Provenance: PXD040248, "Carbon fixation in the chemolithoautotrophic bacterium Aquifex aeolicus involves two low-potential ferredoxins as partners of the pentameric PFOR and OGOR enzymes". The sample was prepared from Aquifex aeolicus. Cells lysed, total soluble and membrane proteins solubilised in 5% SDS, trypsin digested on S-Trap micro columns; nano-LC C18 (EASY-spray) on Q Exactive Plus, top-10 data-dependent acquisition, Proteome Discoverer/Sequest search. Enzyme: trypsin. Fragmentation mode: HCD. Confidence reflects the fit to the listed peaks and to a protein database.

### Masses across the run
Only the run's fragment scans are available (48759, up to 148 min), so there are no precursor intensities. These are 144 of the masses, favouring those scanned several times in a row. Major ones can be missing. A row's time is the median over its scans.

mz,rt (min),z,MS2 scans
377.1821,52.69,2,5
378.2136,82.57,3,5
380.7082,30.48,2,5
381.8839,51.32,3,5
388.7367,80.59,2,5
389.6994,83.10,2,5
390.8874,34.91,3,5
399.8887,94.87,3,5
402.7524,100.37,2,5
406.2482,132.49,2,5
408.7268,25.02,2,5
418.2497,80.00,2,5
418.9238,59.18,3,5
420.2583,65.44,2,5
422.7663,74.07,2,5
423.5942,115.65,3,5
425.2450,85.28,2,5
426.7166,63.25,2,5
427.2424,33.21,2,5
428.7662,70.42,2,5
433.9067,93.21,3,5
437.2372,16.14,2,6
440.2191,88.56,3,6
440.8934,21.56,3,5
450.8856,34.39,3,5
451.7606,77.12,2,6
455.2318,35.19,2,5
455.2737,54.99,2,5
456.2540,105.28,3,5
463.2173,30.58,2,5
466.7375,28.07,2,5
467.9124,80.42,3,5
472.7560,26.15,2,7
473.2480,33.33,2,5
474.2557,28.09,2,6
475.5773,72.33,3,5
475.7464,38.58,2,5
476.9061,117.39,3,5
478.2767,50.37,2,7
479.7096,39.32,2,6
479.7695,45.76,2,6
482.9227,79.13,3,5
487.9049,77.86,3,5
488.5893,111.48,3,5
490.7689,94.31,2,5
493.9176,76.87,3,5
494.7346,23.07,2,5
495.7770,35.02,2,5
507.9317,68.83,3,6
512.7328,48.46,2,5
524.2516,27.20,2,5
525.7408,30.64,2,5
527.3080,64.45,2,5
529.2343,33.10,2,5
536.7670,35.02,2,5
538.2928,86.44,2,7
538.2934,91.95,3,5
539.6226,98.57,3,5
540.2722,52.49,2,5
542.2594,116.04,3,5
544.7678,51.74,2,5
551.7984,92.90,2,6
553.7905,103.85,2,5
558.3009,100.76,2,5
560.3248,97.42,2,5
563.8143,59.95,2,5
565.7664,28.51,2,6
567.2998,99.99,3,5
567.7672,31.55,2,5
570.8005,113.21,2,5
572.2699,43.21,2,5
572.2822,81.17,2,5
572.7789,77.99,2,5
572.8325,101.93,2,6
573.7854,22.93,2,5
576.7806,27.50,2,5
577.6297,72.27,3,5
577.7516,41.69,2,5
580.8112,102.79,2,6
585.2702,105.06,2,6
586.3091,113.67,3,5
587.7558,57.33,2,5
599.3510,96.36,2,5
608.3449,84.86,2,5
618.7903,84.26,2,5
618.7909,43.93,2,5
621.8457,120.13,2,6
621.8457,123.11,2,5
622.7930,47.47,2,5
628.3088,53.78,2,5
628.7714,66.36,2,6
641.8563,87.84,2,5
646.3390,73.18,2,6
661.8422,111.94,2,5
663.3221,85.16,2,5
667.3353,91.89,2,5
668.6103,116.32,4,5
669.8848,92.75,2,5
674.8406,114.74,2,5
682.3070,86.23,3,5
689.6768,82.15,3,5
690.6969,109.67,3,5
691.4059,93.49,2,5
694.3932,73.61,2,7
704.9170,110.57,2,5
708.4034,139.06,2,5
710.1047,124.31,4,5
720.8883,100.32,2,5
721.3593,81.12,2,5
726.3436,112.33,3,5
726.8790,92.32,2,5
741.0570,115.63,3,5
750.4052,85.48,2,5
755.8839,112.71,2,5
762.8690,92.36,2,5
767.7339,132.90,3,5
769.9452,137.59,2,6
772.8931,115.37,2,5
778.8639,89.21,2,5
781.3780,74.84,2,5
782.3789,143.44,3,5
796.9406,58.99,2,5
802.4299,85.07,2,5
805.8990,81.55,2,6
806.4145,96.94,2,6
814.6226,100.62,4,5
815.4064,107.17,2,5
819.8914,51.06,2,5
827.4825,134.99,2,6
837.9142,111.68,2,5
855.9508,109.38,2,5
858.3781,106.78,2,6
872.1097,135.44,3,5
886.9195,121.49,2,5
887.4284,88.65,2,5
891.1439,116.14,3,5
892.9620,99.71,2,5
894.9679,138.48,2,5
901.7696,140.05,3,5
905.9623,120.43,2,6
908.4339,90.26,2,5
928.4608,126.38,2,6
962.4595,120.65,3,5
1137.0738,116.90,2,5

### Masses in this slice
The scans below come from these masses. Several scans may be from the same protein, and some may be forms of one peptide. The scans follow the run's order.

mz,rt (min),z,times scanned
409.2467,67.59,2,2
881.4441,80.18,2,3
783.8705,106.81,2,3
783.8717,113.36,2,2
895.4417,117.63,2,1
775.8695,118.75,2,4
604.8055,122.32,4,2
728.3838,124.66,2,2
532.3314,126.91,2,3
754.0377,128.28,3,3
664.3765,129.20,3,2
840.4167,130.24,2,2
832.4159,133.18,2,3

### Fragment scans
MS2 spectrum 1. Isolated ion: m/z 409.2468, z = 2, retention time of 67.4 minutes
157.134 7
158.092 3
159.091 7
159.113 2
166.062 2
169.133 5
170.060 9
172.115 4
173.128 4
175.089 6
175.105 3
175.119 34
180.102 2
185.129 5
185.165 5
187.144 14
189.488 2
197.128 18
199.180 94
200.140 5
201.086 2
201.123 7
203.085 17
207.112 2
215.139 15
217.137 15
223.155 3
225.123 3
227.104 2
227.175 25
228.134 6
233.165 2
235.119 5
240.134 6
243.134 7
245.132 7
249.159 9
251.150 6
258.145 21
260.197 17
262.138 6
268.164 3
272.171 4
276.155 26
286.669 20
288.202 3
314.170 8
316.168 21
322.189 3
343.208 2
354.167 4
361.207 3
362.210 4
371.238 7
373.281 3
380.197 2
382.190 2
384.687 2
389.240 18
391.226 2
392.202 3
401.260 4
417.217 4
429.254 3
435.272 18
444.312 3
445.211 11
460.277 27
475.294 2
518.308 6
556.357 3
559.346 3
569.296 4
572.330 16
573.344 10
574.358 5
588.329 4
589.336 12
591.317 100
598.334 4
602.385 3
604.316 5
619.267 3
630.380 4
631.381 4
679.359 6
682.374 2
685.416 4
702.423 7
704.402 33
Matched peaks:
276.16: y2 +EK
389.24: y3 +I
460.28: y4 +A
591.32: y5 +M
704.40: y6 +L
227.18: b2 +LL
429.25: b4 +MA
258.15: y2-H2O
199.18: a2
401.26: a4
157.13: int AI-CO
175.09: int MA-CO
185.13: int AI
203.09: int MA
215.14: int IE-CO
217.14: int LM-CO
225.12: int IE-H2O
243.13: int IE
245.13: int LM
314.17: int AIE
316.17: int LMA
445.21: int MAIE
Peptide: LLMAIEK (very strong, 99%)
Source protein: Transcription termination/antitermination protein NusG (nusG, O67757)

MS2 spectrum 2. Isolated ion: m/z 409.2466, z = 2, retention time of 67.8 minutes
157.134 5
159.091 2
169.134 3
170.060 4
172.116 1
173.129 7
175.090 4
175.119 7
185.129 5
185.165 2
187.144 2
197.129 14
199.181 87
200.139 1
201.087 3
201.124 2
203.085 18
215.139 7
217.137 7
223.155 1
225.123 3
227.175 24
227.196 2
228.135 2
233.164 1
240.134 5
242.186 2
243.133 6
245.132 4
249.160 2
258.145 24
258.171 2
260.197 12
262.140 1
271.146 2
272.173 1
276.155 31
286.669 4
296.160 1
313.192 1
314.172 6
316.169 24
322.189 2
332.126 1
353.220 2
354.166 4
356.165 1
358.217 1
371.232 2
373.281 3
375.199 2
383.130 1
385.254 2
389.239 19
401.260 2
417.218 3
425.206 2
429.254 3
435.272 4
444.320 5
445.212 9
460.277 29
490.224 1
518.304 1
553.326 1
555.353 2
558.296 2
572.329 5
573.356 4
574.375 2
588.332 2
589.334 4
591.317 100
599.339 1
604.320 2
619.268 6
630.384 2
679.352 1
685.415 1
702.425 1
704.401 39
The same precursor as scan 1 and at about the same time. Recurring here: that scan's b2, b4, y2, y3, y4, y5 and y6.
Matched peaks:
276.16: y2 +EK
389.24: y3 +I
460.28: y4 +A
591.32: y5 +M
296.16: y5 2+
704.40: y6 +L
227.18: b2 +LL
358.22: b3 +M
429.25: b4 +A
258.15: y2-H2O
371.23: y3-H2O
199.18: a2
401.26: a4
157.13: int AI-CO
175.09: int MA-CO
185.13: int AI
203.09: int MA
215.14: int IE-CO
217.14: int LM-CO
225.12: int IE-H2O
243.13: int IE
245.13: int LM
314.17: int AIE
316.17: int LMA
445.21: int MAIE
Peptide: LLMAIEK (very strong, 99%)
Source protein: Transcription termination/antitermination protein NusG (nusG, O67757)

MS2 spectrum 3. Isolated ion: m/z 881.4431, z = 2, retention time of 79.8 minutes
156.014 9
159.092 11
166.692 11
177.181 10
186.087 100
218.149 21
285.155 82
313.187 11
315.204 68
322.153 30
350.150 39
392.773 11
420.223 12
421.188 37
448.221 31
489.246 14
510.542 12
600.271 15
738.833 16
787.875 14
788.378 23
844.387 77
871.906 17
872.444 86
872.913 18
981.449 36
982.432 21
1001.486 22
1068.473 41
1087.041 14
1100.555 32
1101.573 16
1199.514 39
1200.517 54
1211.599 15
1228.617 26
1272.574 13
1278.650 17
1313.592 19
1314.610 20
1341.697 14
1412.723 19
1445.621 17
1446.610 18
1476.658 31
Matched peaks:
218.15: y2 +AK
872.44: y8
1001.49: y9 +E
1100.56: y10 +V
1228.62: y11 +Q
1341.70: y12 +L
1412.72: y13 +A
350.15: b2 +WY
421.19: b3 +A
322.15: a2
313.19: int ALQ
159.09: immonium W
Peptide: WYALQVEPGKENEAK (very strong, 99%)
Source protein: Transcription termination/antitermination protein NusG (nusG, O67757)

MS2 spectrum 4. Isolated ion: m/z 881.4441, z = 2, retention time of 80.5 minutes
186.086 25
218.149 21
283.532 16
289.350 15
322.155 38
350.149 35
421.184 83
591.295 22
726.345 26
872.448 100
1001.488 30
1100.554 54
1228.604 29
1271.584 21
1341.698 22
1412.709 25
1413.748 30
Same precursor as scan 3. Shared peaks include that scan's b2, b3, y2, y8, y9, y10, y11 and y12.
Matched peaks:
218.15: y2 +AK
872.45: y8
1001.49: y9 +E
1100.55: y10 +V
1228.60: y11 +Q
1341.70: y12 +L
350.15: b2 +WY
421.18: b3 +A
322.16: a2
Peptide: WYALQVEPGKENEAK (very strong, 99%)
Source protein: Transcription termination/antitermination protein NusG (nusG, O67757)

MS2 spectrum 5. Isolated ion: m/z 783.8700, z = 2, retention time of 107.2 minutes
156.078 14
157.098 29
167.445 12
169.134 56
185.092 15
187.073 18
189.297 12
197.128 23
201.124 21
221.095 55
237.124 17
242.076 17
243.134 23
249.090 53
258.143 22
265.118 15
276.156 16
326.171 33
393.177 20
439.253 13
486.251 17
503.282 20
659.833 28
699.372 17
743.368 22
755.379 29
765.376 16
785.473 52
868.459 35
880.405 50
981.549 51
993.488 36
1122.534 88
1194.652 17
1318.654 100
Matched peaks:
276.16: y2 +EK
503.28: y4 +QV
765.38: y6 +FD
880.41: y7 +D
993.49: y8 +L
1122.53: y9 +E
1318.65: y11 +PV
659.83: y11 2+
249.09: b2 +M(ox)T
258.14: y2-H2O
486.25: y4-NH3
185.09: b2-CH4SO
221.10: a2
169.13: int PV-CO
197.13: int PV
243.13: int EL
326.17: int PVE
439.25: int PVEL
Peptide: M(ox)TPVELDFDQVEK (very strong, 99%)
Source protein: Transcription termination/antitermination protein NusG (nusG, O67757)
Probably co-isolated: DSGLNVIIGLHEGSR/2 at m/z 783.91, with b7 699.37, y7 755.38, y8 868.46, y9 981.55, y11 1194.65

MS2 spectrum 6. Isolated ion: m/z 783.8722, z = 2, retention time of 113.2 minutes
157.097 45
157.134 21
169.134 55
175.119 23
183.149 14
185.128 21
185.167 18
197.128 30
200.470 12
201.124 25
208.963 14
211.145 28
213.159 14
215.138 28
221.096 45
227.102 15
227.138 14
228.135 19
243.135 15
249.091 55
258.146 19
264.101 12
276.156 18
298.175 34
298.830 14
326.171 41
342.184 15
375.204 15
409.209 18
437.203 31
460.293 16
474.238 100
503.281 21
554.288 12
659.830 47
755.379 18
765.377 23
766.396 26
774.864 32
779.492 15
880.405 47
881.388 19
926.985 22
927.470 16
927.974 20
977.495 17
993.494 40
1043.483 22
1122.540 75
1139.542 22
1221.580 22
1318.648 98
The same precursor as scan 5, but 6 min later. Recurring here: scan 5's y2, y4, y6, y7, y8, y9, y11 and y11 2+.
Matched peaks:
276.16: y2 +EK
503.28: y4 +QV
765.38: y6 +FD
880.41: y7 +D
993.49: y8 +L
1122.54: y9 +E
1318.65: y11 +PV
659.83: y11 2+
249.09: b2 +M(ox)T
258.15: y2-H2O
221.10: a2
774.86: p-H2O 2+
298.18: int TPV
326.17: int PVE
Peptide: M(ox)TPVELDFDQVEK (very strong, 99%)
Source protein: Transcription termination/antitermination protein NusG (nusG, O67757)

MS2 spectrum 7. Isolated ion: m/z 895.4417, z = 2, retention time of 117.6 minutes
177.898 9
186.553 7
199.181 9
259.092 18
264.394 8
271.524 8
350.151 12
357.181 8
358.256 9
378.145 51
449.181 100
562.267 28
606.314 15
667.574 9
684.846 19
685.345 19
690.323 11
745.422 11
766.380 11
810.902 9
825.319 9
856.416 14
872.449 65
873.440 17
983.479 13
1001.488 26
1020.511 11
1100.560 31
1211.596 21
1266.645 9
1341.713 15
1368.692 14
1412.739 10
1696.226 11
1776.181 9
Matched peaks:
872.45: y8
1001.49: y9 +E
1100.56: y10 +V
1341.71: y12 +LQ
1412.74: y13 +A
378.15: b2 +(fo)-WY
449.18: b3 +A
562.27: b4 +L
690.32: b5 +Q
983.48: y9-H2O
1211.60: y11-NH3
350.15: a2
Peptide: (fo)-WYALQVEPGKENEAK (weak, 40%); another sequence or form (weak, 60%)
Source protein: Transcription termination/antitermination protein NusG (nusG, O67757), if the peptide is right

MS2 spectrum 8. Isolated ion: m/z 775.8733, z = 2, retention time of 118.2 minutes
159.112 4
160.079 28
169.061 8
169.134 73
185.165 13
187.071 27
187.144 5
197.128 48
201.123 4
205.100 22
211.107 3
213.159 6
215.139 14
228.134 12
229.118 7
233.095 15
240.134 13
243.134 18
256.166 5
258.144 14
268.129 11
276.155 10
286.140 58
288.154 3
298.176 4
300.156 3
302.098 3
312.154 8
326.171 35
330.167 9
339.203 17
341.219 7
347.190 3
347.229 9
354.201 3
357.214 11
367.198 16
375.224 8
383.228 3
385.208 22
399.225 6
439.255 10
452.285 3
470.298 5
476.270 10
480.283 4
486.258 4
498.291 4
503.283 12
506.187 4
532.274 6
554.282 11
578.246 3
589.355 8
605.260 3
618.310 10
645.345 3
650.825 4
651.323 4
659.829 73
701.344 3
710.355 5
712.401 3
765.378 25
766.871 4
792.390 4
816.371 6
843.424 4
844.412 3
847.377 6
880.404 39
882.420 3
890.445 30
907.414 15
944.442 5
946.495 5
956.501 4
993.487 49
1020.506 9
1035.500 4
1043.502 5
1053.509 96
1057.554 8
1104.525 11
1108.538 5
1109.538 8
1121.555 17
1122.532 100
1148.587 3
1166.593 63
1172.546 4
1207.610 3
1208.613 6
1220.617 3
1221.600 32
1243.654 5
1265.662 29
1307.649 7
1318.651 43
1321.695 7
Compared with scan 5, the neutral mass is about 15.99 Da lighter. Shared peaks include scan 5's y2, y4, y6, y7, y8, y9, y11 and y11 2+. Moved by the same mass: that scan's b2 to 233.10.
Matched peaks:
276.16: y2 +EK
375.22: y3 +V
503.28: y4 +Q
618.31: y5 +D
765.38: y6 +F
880.40: y7 +D
993.49: y8 +L
1122.53: y9 +E
1221.60: y10 +V
1318.65: y11 +P
659.83: y11 2+
710.36: y12 2+ +T
233.10: b2 +MT
258.14: y2-H2O
357.21: y3-H2O
486.26: y4-NH3
1104.53: y9-H2O
650.83: y11-H2O 2+
651.32: y11-NH3 2+
701.34: y12-H2O 2+
205.10: a2
766.87: p-H2O 2+
298.18: int TPV
326.17: int PVE
439.26: int PVEL
506.19: int DFDQ
554.28: int PVELD
Peptide: MTPVELDFDQVEK (very strong, 99%)
Source protein: Transcription termination/antitermination protein NusG (nusG, O67757)
Probably co-isolated: EGVVIYDGEIESLK/2 at m/z 775.90, with b2 187.07, b3 286.14, y3 347.23, b4 385.21, y4 476.27, b5 498.29, y5 589.36, y8 890.45, y9 1053.51, y10 1166.59, y11 1265.66

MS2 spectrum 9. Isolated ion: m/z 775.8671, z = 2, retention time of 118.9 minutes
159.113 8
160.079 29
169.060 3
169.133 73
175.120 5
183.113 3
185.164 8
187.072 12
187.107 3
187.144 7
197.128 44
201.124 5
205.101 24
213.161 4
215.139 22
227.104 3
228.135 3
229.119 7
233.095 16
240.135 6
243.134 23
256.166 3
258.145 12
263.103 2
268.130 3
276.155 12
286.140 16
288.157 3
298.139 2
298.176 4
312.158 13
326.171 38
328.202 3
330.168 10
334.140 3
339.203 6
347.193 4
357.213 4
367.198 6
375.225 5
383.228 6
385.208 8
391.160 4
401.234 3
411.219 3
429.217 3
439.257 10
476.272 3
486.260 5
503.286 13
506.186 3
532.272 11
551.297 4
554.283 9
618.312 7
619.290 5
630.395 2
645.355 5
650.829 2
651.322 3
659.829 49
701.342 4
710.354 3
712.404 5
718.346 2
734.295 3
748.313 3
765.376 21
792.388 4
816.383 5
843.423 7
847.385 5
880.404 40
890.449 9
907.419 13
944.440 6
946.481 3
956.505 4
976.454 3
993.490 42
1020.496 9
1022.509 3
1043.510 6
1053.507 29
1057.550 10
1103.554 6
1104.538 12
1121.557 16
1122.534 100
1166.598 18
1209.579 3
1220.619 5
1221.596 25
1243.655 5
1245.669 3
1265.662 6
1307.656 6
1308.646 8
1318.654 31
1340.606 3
The same precursor as scan 8. Recurring here: scan 8's y6, y7, y8, y9, y10, y11, y11 2+ and y12 2+.
Matched peaks:
276.16: y2 +EK
375.23: y3 +V
503.29: y4 +Q
618.31: y5 +D
765.38: y6 +F
880.40: y7 +D
993.49: y8 +L
1122.53: y9 +E
1221.60: y10 +V
1318.65: y11 +P
659.83: y11 2+
710.35: y12 2+ +T
233.10: b2 +MT
429.22: b4 +PV
258.15: y2-H2O
357.21: y3-H2O
486.26: y4-NH3
976.45: y8-NH3
650.83: y11-H2O 2+
651.32: y11-NH3 2+
701.34: y12-H2O 2+
205.10: a2
298.18: int TPV
326.17: int PVE
391.16: int FDQ
439.26: int PVEL
506.19: int DFDQ
554.28: int PVELD
Peptide: MTPVELDFDQVEK (strong, 90%)
Source protein: Transcription termination/antitermination protein NusG (nusG, O67757)

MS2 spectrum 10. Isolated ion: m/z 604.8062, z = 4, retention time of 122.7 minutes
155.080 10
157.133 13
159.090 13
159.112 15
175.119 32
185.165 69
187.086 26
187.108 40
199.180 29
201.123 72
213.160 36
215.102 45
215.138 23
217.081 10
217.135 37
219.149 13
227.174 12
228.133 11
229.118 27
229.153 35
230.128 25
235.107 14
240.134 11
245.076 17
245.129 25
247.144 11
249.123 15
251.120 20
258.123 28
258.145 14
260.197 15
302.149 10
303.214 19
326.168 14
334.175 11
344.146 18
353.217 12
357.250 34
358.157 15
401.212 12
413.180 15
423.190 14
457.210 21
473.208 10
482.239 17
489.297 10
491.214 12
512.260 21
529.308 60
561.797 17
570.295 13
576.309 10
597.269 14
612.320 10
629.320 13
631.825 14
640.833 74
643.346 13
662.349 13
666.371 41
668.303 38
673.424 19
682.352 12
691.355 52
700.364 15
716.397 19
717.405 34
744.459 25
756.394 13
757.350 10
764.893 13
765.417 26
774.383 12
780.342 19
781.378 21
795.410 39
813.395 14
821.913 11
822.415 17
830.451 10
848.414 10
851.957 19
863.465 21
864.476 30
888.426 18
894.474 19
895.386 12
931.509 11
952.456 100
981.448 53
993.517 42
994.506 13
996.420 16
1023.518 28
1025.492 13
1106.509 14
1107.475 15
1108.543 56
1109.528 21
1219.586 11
Matched peaks:
175.12: y1 +R
303.21: y2 +K
529.31: y4 +PE
666.37: y5 +H
894.47: y7 +EV
1023.52: y8 +E
512.26: y8 2+
561.80: y9 2+ +V
612.32: y10 2+ +T
640.83: y11 2+ +G
691.36: y12 2+ +T
764.89: y13 2+ +F
821.91: y14 2+ +N
213.16: b2 +VI
643.35: b6
774.38: b7 +M
888.43: b8 +N
631.83: y11-H2O 2+
682.35: y12-H2O 2+
813.40: y14-NH3 2+
952.46: y16-NH3 2+
185.17: a2
240.13: int GTV-H2O
258.15: int GTV
302.15: int GPF
358.16: int VEE
822.42: y14 2+ iso1
Peptide: VIEGPFMNFTGTVEEVHPEKR (very strong, 99%)
Source protein: Transcription termination/antitermination protein NusG (nusG, O67757)

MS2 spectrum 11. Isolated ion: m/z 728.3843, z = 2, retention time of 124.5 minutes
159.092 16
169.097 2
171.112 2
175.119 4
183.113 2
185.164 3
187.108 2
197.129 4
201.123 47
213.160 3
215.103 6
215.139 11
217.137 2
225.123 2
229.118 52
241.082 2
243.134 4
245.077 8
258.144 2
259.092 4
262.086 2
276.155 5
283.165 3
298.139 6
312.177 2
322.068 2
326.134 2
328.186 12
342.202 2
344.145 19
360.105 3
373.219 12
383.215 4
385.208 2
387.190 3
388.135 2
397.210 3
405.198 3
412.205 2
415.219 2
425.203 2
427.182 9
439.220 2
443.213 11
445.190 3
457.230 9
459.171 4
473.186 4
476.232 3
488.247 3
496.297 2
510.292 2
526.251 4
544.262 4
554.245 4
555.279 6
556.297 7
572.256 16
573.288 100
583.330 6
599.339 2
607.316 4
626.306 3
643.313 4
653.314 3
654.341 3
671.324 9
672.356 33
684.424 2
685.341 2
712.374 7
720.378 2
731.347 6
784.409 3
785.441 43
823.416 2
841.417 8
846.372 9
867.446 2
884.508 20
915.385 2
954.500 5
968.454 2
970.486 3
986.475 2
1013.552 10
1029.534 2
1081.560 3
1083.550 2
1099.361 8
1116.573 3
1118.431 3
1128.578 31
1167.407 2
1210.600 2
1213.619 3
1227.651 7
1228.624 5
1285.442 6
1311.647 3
Matched peaks:
276.16: y2 +EK
405.20: y3 +E
476.23: y4 +A
573.29: y5 +P
672.36: y6 +V
785.44: y7 +I
884.51: y8 +V
1013.55: y9 +E
1128.58: y10 +D
1227.65: y11 +V
229.12: b2 +DL
328.19: b3 +V
443.21: b4 +D
572.26: b5 +E
671.32: b6 +V
784.41: b7 +I
258.14: y2-H2O
387.19: y3-H2O
555.28: y5-H2O
654.34: y6-H2O
425.20: b4-H2O
554.25: b5-H2O
653.31: b6-H2O
201.12: a2
415.22: a4
544.26: a5
169.10: int PA
185.16: int LV-CO
187.11: int VD-CO
197.13: int VP
213.16: int LV
215.10: int VD
241.08: int EE-H2O
245.08: int DE
259.09: int EE
298.14: int PAE
326.13: int VDE-H2O
342.20: int EVI
344.15: int VDE
397.21: int VPAE
427.18: int PAEE
457.23: int LVDE
Peptide: DLVDEVIVPAEEK (very strong, 99%)
Source protein: Transcription termination/antitermination protein NusG (nusG, O67757)

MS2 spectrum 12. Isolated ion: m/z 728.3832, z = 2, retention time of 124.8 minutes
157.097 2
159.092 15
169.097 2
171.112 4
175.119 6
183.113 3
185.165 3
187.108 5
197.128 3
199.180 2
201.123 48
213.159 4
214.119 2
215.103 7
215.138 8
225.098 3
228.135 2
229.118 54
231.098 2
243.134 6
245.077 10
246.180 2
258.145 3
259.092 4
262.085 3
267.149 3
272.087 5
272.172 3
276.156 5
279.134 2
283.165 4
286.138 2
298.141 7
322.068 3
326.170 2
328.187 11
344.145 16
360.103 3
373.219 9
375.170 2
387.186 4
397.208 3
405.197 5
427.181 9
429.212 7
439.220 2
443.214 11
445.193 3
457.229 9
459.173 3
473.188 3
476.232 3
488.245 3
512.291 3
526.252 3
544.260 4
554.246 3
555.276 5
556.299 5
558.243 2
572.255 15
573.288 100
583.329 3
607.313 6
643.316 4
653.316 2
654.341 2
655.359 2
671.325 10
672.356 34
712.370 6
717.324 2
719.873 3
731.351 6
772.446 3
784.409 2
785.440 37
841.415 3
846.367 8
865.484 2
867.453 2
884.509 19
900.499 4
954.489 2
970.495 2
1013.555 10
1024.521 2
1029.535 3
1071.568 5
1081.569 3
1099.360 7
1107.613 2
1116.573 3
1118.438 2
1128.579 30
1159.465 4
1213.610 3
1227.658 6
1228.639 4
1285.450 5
The same precursor as scan 11 and at about the same time. The peaks in common include scan 11's y3, y4, y5, y6, y7, y8, y9 and y10.
Matched peaks:
276.16: y2 +EK
405.20: y3 +E
476.23: y4 +A
573.29: y5 +P
672.36: y6 +V
785.44: y7 +I
884.51: y8 +V
1013.56: y9 +E
1128.58: y10 +D
229.12: b2 +DL
328.19: b3 +V
443.21: b4 +D
572.26: b5 +E
671.33: b6 +V
784.41: b7 +I
258.15: y2-H2O
387.19: y3-H2O
555.28: y5-H2O
654.34: y6-H2O
554.25: b5-H2O
653.32: b6-H2O
201.12: a2
544.26: a5
719.87: p-NH3 2+
169.10: int PA
185.17: int LV-CO
187.11: int VD-CO
197.13: int VP
213.16: int LV
215.10: int VD
231.10: int EE-CO
245.08: int DE
259.09: int EE
298.14: int PAE
344.15: int VDE
397.21: int VPAE
427.18: int PAEE
457.23: int LVDE
Peptide: DLVDEVIVPAEEK (very strong, 99%)
Source protein: Transcription termination/antitermination protein NusG (nusG, O67757)

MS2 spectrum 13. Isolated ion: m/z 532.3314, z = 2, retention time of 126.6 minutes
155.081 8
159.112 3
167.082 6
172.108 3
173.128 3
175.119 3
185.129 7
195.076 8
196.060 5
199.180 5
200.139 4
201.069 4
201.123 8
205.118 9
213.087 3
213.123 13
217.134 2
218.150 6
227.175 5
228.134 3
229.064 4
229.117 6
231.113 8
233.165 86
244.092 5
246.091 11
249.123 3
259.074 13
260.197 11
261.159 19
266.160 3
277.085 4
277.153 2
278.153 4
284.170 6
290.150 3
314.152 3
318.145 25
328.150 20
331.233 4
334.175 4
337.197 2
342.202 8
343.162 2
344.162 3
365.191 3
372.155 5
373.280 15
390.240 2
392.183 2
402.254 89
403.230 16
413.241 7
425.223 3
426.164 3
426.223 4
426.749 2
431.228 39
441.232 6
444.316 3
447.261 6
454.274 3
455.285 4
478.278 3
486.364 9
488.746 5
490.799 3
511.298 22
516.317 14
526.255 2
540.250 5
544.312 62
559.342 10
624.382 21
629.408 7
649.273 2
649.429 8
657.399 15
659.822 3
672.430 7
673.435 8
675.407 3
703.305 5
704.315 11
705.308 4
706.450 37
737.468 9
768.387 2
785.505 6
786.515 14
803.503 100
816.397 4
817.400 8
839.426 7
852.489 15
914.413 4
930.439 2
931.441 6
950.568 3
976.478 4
Matched peaks:
260.20: y2 +IK
373.28: y3 +L
486.36: y4 +I
649.43: y5 +Y
706.45: y6 +G
803.50: y7 +P
402.25: y7 2+
950.57: y8 +F
261.16: b2 +IF
233.17: a2
318.15: int PGY
334.18: int GYI
390.24: int YIL
431.23: int PGYI
447.26: int GYIL
544.31: int PGYIL
657.40: int PGYILI
Peptide: IFPGYILIK (very strong, 99%)
Source protein: Transcription termination/antitermination protein NusG (nusG, O67757)

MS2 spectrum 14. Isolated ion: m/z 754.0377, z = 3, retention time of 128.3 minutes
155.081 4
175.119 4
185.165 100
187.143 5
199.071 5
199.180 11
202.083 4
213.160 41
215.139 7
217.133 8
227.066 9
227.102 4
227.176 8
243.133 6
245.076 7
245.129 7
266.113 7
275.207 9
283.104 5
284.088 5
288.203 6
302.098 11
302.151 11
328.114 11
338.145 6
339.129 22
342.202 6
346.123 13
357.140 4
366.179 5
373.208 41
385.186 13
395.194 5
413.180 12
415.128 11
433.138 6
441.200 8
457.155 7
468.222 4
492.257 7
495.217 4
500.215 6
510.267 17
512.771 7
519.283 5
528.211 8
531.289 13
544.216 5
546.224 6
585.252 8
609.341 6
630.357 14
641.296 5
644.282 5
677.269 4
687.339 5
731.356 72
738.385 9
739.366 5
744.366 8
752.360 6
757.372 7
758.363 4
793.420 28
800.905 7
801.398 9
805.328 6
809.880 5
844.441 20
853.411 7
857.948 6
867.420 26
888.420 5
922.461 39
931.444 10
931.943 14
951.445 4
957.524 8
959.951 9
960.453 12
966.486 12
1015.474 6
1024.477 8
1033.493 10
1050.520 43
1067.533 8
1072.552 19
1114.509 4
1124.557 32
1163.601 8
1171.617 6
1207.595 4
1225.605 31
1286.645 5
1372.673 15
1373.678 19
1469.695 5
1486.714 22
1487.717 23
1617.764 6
Relative to scan 10, this peptide measures about 156.10 Da lighter. Recurring here: that scan's b2 and b8. Moved by the same mass: that scan's y4 to 373.21 (y3 here), y5 to 510.27 (y4 here), y7 to 738.39 (y6 here), y8 to 867.42 (y7 here).
Matched peaks:
373.21: y3 +PEK
510.27: y4 +H
609.34: y5 +V
738.39: y6 +E
867.42: y7 +E
966.49: y8 +V
1067.53: y9 +T
1124.56: y10 +G
1225.61: y11 +T
1372.67: y12 +F
1486.71: y13 +N
1617.76: y14 +M
931.44: y16 2+ +PF
959.95: y17 2+ +G
1024.48: y18 2+ +E
213.16: b2 +VI
342.20: b3 +E
888.42: b8
492.26: y4-H2O
1050.52: y9-NH3
1207.60: y11-H2O
1469.70: y13-NH3
951.45: y17-NH3 2+
1015.47: y18-H2O 2+
185.17: a2
302.15: int GPF
366.18: int EVH
495.22: int EEVH
931.94: y16 2+ iso1
960.45: y17 2+ iso1
1373.68: y12 iso1
1487.72: y13 iso1
Peptide: VIEGPFMNFTGTVEEVHPEK (very strong, 99%)
Source protein: Transcription termination/antitermination protein NusG (nusG, O67757)

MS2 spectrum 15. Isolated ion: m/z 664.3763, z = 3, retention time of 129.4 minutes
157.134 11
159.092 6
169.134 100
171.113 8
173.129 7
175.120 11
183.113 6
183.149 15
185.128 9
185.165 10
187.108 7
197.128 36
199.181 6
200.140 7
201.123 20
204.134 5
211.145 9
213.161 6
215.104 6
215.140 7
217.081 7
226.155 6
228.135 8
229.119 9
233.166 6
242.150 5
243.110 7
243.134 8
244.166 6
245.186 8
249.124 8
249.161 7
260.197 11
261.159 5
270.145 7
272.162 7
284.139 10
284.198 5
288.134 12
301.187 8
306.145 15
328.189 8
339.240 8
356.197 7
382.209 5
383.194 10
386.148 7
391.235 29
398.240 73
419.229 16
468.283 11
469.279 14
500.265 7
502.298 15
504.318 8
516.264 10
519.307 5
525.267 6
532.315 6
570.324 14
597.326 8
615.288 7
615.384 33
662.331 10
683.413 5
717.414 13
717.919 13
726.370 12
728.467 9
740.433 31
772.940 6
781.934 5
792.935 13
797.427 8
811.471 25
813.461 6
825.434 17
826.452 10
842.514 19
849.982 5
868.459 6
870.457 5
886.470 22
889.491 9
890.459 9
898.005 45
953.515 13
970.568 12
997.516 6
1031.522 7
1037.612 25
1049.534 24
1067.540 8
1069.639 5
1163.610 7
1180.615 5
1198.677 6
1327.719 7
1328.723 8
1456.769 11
Matched peaks:
260.20: y2 +IK
502.30: y4 +NQ
615.38: y5 +L
728.47: y6 +I
842.51: y7 +N
970.57: y8 +Q
1069.64: y9 +V
1198.68: y10 +E
1327.72: y11 +E
1456.77: y12 +E
792.94: y13 2+ +K
898.01: y15 2+ +PL
197.13: b2 +PV
889.49: y15-NH3 2+
169.13: a2
339.24: int PLK
468.28: int PLKE
469.28: int QNIL
597.33: int PLKEE
726.37: int PLKEEE
1328.72: y11 iso1
Peptide: PVPLKEEEVQNILNQIK (very strong, 99%)
Source protein: Transcription termination/antitermination protein NusG (nusG, O67757)

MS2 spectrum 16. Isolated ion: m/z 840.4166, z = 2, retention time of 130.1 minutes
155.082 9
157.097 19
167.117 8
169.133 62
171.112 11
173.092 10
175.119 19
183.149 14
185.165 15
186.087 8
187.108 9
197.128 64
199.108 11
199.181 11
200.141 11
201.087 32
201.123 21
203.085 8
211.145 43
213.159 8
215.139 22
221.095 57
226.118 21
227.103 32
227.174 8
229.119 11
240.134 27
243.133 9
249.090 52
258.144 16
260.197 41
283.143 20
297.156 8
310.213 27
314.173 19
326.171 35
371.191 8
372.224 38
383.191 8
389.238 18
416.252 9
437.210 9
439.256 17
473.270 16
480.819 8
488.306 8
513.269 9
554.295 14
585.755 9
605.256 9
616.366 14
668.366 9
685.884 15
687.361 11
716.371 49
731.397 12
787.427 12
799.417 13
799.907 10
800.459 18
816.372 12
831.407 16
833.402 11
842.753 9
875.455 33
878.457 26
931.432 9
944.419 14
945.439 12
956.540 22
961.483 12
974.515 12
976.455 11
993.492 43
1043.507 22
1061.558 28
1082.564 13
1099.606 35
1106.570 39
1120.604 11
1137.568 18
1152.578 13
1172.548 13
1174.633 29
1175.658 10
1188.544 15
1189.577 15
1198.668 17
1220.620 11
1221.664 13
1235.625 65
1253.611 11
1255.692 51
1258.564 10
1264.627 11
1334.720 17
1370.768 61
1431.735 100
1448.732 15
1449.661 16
Relative to scan 6, the neutral mass is about 113.09 Da heavier. Recurring here: that scan's b2. Moved by the same mass: scan 6's y2 to 389.24 (y3 here), y4 to 616.37 (y5 here), y6 to 878.46 (y7 here), y7 to 993.49 (y8 here), y8 to 1106.57 (y9 here).
Matched peaks:
260.20: y2 +KI
389.24: y3 +E
488.31: y4 +V
616.37: y5 +Q
731.40: y6 +D
878.46: y7 +F
993.49: y8 +D
1106.57: y9 +L
1235.63: y10 +E
1431.74: y12 +PV
716.37: y12 2+
249.09: b2 +M(ox)T
976.46: y8-NH3
931.43: b8-H2O
221.10: a2
831.41: p-H2O 2+
326.17: int PVE
439.26: int PVEL
Peptide: M(ox)TPVELDFDQVEKI (very strong, 99%)
Source protein: Transcription termination/antitermination protein NusG (nusG, O67757)

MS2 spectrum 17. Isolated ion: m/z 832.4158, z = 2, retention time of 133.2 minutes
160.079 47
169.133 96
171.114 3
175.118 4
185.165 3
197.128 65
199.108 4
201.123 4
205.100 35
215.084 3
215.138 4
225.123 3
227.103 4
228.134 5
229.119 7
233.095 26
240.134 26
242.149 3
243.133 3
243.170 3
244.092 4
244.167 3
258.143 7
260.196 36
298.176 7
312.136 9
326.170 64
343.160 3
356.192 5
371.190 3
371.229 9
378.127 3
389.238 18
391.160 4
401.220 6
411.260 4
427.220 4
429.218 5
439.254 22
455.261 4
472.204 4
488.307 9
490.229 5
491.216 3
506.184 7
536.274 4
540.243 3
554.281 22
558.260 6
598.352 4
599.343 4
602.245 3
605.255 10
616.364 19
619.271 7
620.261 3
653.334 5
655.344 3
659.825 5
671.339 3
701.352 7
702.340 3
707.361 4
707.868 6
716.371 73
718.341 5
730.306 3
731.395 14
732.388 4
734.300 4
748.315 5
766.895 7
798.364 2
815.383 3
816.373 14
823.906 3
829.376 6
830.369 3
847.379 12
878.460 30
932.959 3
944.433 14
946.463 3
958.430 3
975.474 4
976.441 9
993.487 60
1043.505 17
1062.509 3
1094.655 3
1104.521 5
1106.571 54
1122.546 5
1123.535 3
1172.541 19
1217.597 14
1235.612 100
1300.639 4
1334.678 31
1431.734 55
Relative to scan 16, the neutral mass is about 16.00 Da lighter. The peaks in common include that scan's y5, y6, y7, y8, y9, y10, y12 and y12 2+. Shifted by that mass: scan 16's b2 to 233.10.
Matched peaks:
260.20: y2 +KI
389.24: y3 +E
488.31: y4 +V
616.36: y5 +Q
731.40: y6 +D
878.46: y7 +F
993.49: y8 +D
1106.57: y9 +L
1235.61: y10 +E
1334.68: y11 +V
1431.73: y12 +P
716.37: y12 2+
766.90: y13 2+ +T
233.10: b2 +MT
429.22: b4 +PV
558.26: b5 +E
671.34: b6 +L
243.17: y2-NH3
371.23: y3-H2O
598.35: y5-H2O
599.34: y5-NH3
975.47: y8-H2O
1217.60: y10-H2O
707.36: y12-H2O 2+
215.08: b2-H2O
312.14: b3-H2O
540.24: b5-H2O
653.33: b6-H2O
205.10: a2
401.22: a4
823.91: p-NH3 2+
169.13: int PV-CO
171.11: int TP-CO
197.13: int PV
199.11: int TP
201.12: int VE-CO
215.14: int EL-CO
225.12: int EL-H2O
228.13: int QV
229.12: int VE
240.13: int EK-H2O
243.13: int EL
244.09: int DQ
258.14: int EK
298.18: int TPV
326.17: int PVE
343.16: int DQV
378.13: int DFD
391.16: int FDQ
427.22: int TPVE
439.25: int PVEL
472.20: int DQVE
490.23: int FDQV
491.22: int LDFD
506.18: int DFDQ
554.28: int PVELD
701.35: int PVELDF
707.87: y12-H2O 2+ iso1
Peptide: MTPVELDFDQVEKI (very strong, 99%)
Source protein: Transcription termination/antitermination protein NusG (nusG, O67757)

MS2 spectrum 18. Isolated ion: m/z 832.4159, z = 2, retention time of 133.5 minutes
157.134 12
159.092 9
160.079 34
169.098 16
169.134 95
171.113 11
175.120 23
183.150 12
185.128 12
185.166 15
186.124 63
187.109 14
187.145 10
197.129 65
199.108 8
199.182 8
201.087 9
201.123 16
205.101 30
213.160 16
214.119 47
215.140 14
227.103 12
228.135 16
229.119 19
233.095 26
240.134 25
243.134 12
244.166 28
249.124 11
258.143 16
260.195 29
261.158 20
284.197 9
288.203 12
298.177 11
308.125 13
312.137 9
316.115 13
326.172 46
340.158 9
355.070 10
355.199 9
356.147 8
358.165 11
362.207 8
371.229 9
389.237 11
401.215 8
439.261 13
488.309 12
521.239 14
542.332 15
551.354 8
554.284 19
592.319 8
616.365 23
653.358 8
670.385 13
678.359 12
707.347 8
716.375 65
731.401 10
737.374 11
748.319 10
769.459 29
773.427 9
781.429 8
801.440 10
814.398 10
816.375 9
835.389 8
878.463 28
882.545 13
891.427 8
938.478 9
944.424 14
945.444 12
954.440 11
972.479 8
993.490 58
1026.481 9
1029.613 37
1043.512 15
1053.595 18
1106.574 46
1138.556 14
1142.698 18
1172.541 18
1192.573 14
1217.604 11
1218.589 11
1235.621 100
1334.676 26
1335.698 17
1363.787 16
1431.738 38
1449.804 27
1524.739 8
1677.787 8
The same precursor as scan 17 and at about the same time. The peaks in common include that scan's y6, y7, y8, y9, y10, y11, y12 and y12 2+.
Matched peaks:
260.20: y2 +KI
389.24: y3 +E
488.31: y4 +V
616.37: y5 +Q
731.40: y6 +D
878.46: y7 +F
993.49: y8 +D
1106.57: y9 +L
1235.62: y10 +E
1334.68: y11 +V
1431.74: y12 +P
716.38: y12 2+
233.10: b2 +MT
371.23: y3-H2O
1217.60: y10-H2O
1218.59: y10-NH3
312.14: b3-H2O
205.10: a2
298.18: int TPV
326.17: int PVE
554.28: int PVELD
Peptide: MTPVELDFDQVEKI (very strong, 99%)
Source protein: Transcription termination/antitermination protein NusG (nusG, O67757)
Probably co-isolated: NVSGYIFIVQGLQPK/2 at m/z 831.97, with b2 214.12, y2 244.17, b5 521.24, y5 542.33, y6 670.39, y7 769.46, y8 882.55, y9 1029.61, y10 1142.70, y13 1449.80

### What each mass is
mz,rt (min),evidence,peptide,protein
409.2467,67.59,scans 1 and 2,LLMAIEK,nusG
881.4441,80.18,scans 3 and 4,WYALQVEPGKENEAK,nusG
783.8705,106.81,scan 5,M(ox)TPVELDFDQVEK,nusG
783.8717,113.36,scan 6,M(ox)TPVELDFDQVEK,nusG
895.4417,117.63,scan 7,(fo)-WYALQVEPGKENEAK (only a guess),"nusG, if the peptide is right"
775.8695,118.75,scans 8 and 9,MTPVELDFDQVEK,nusG
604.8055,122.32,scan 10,VIEGPFMNFTGTVEEVHPEKR,nusG
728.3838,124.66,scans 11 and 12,DLVDEVIVPAEEK,nusG
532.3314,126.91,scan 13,IFPGYILIK,nusG
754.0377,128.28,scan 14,VIEGPFMNFTGTVEEVHPEK,nusG
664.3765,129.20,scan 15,PVPLKEEEVQNILNQIK,nusG
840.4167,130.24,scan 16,M(ox)TPVELDFDQVEKI,nusG
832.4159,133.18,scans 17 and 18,MTPVELDFDQVEKI,nusG

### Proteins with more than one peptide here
- Scans 1, 2, 3, 4, 5, 6, 8, 9, 10, 11, 12, 13, 14, 15, 16, 17 and 18: 9 peptides of Transcription termination/antitermination protein NusG (nusG, O67757). These scans cover residues 13-27, 41-53, 134-142, 149-155, 169-185, 203-223 and 235-248 of its 248 residues. Scan 7 may belong here too.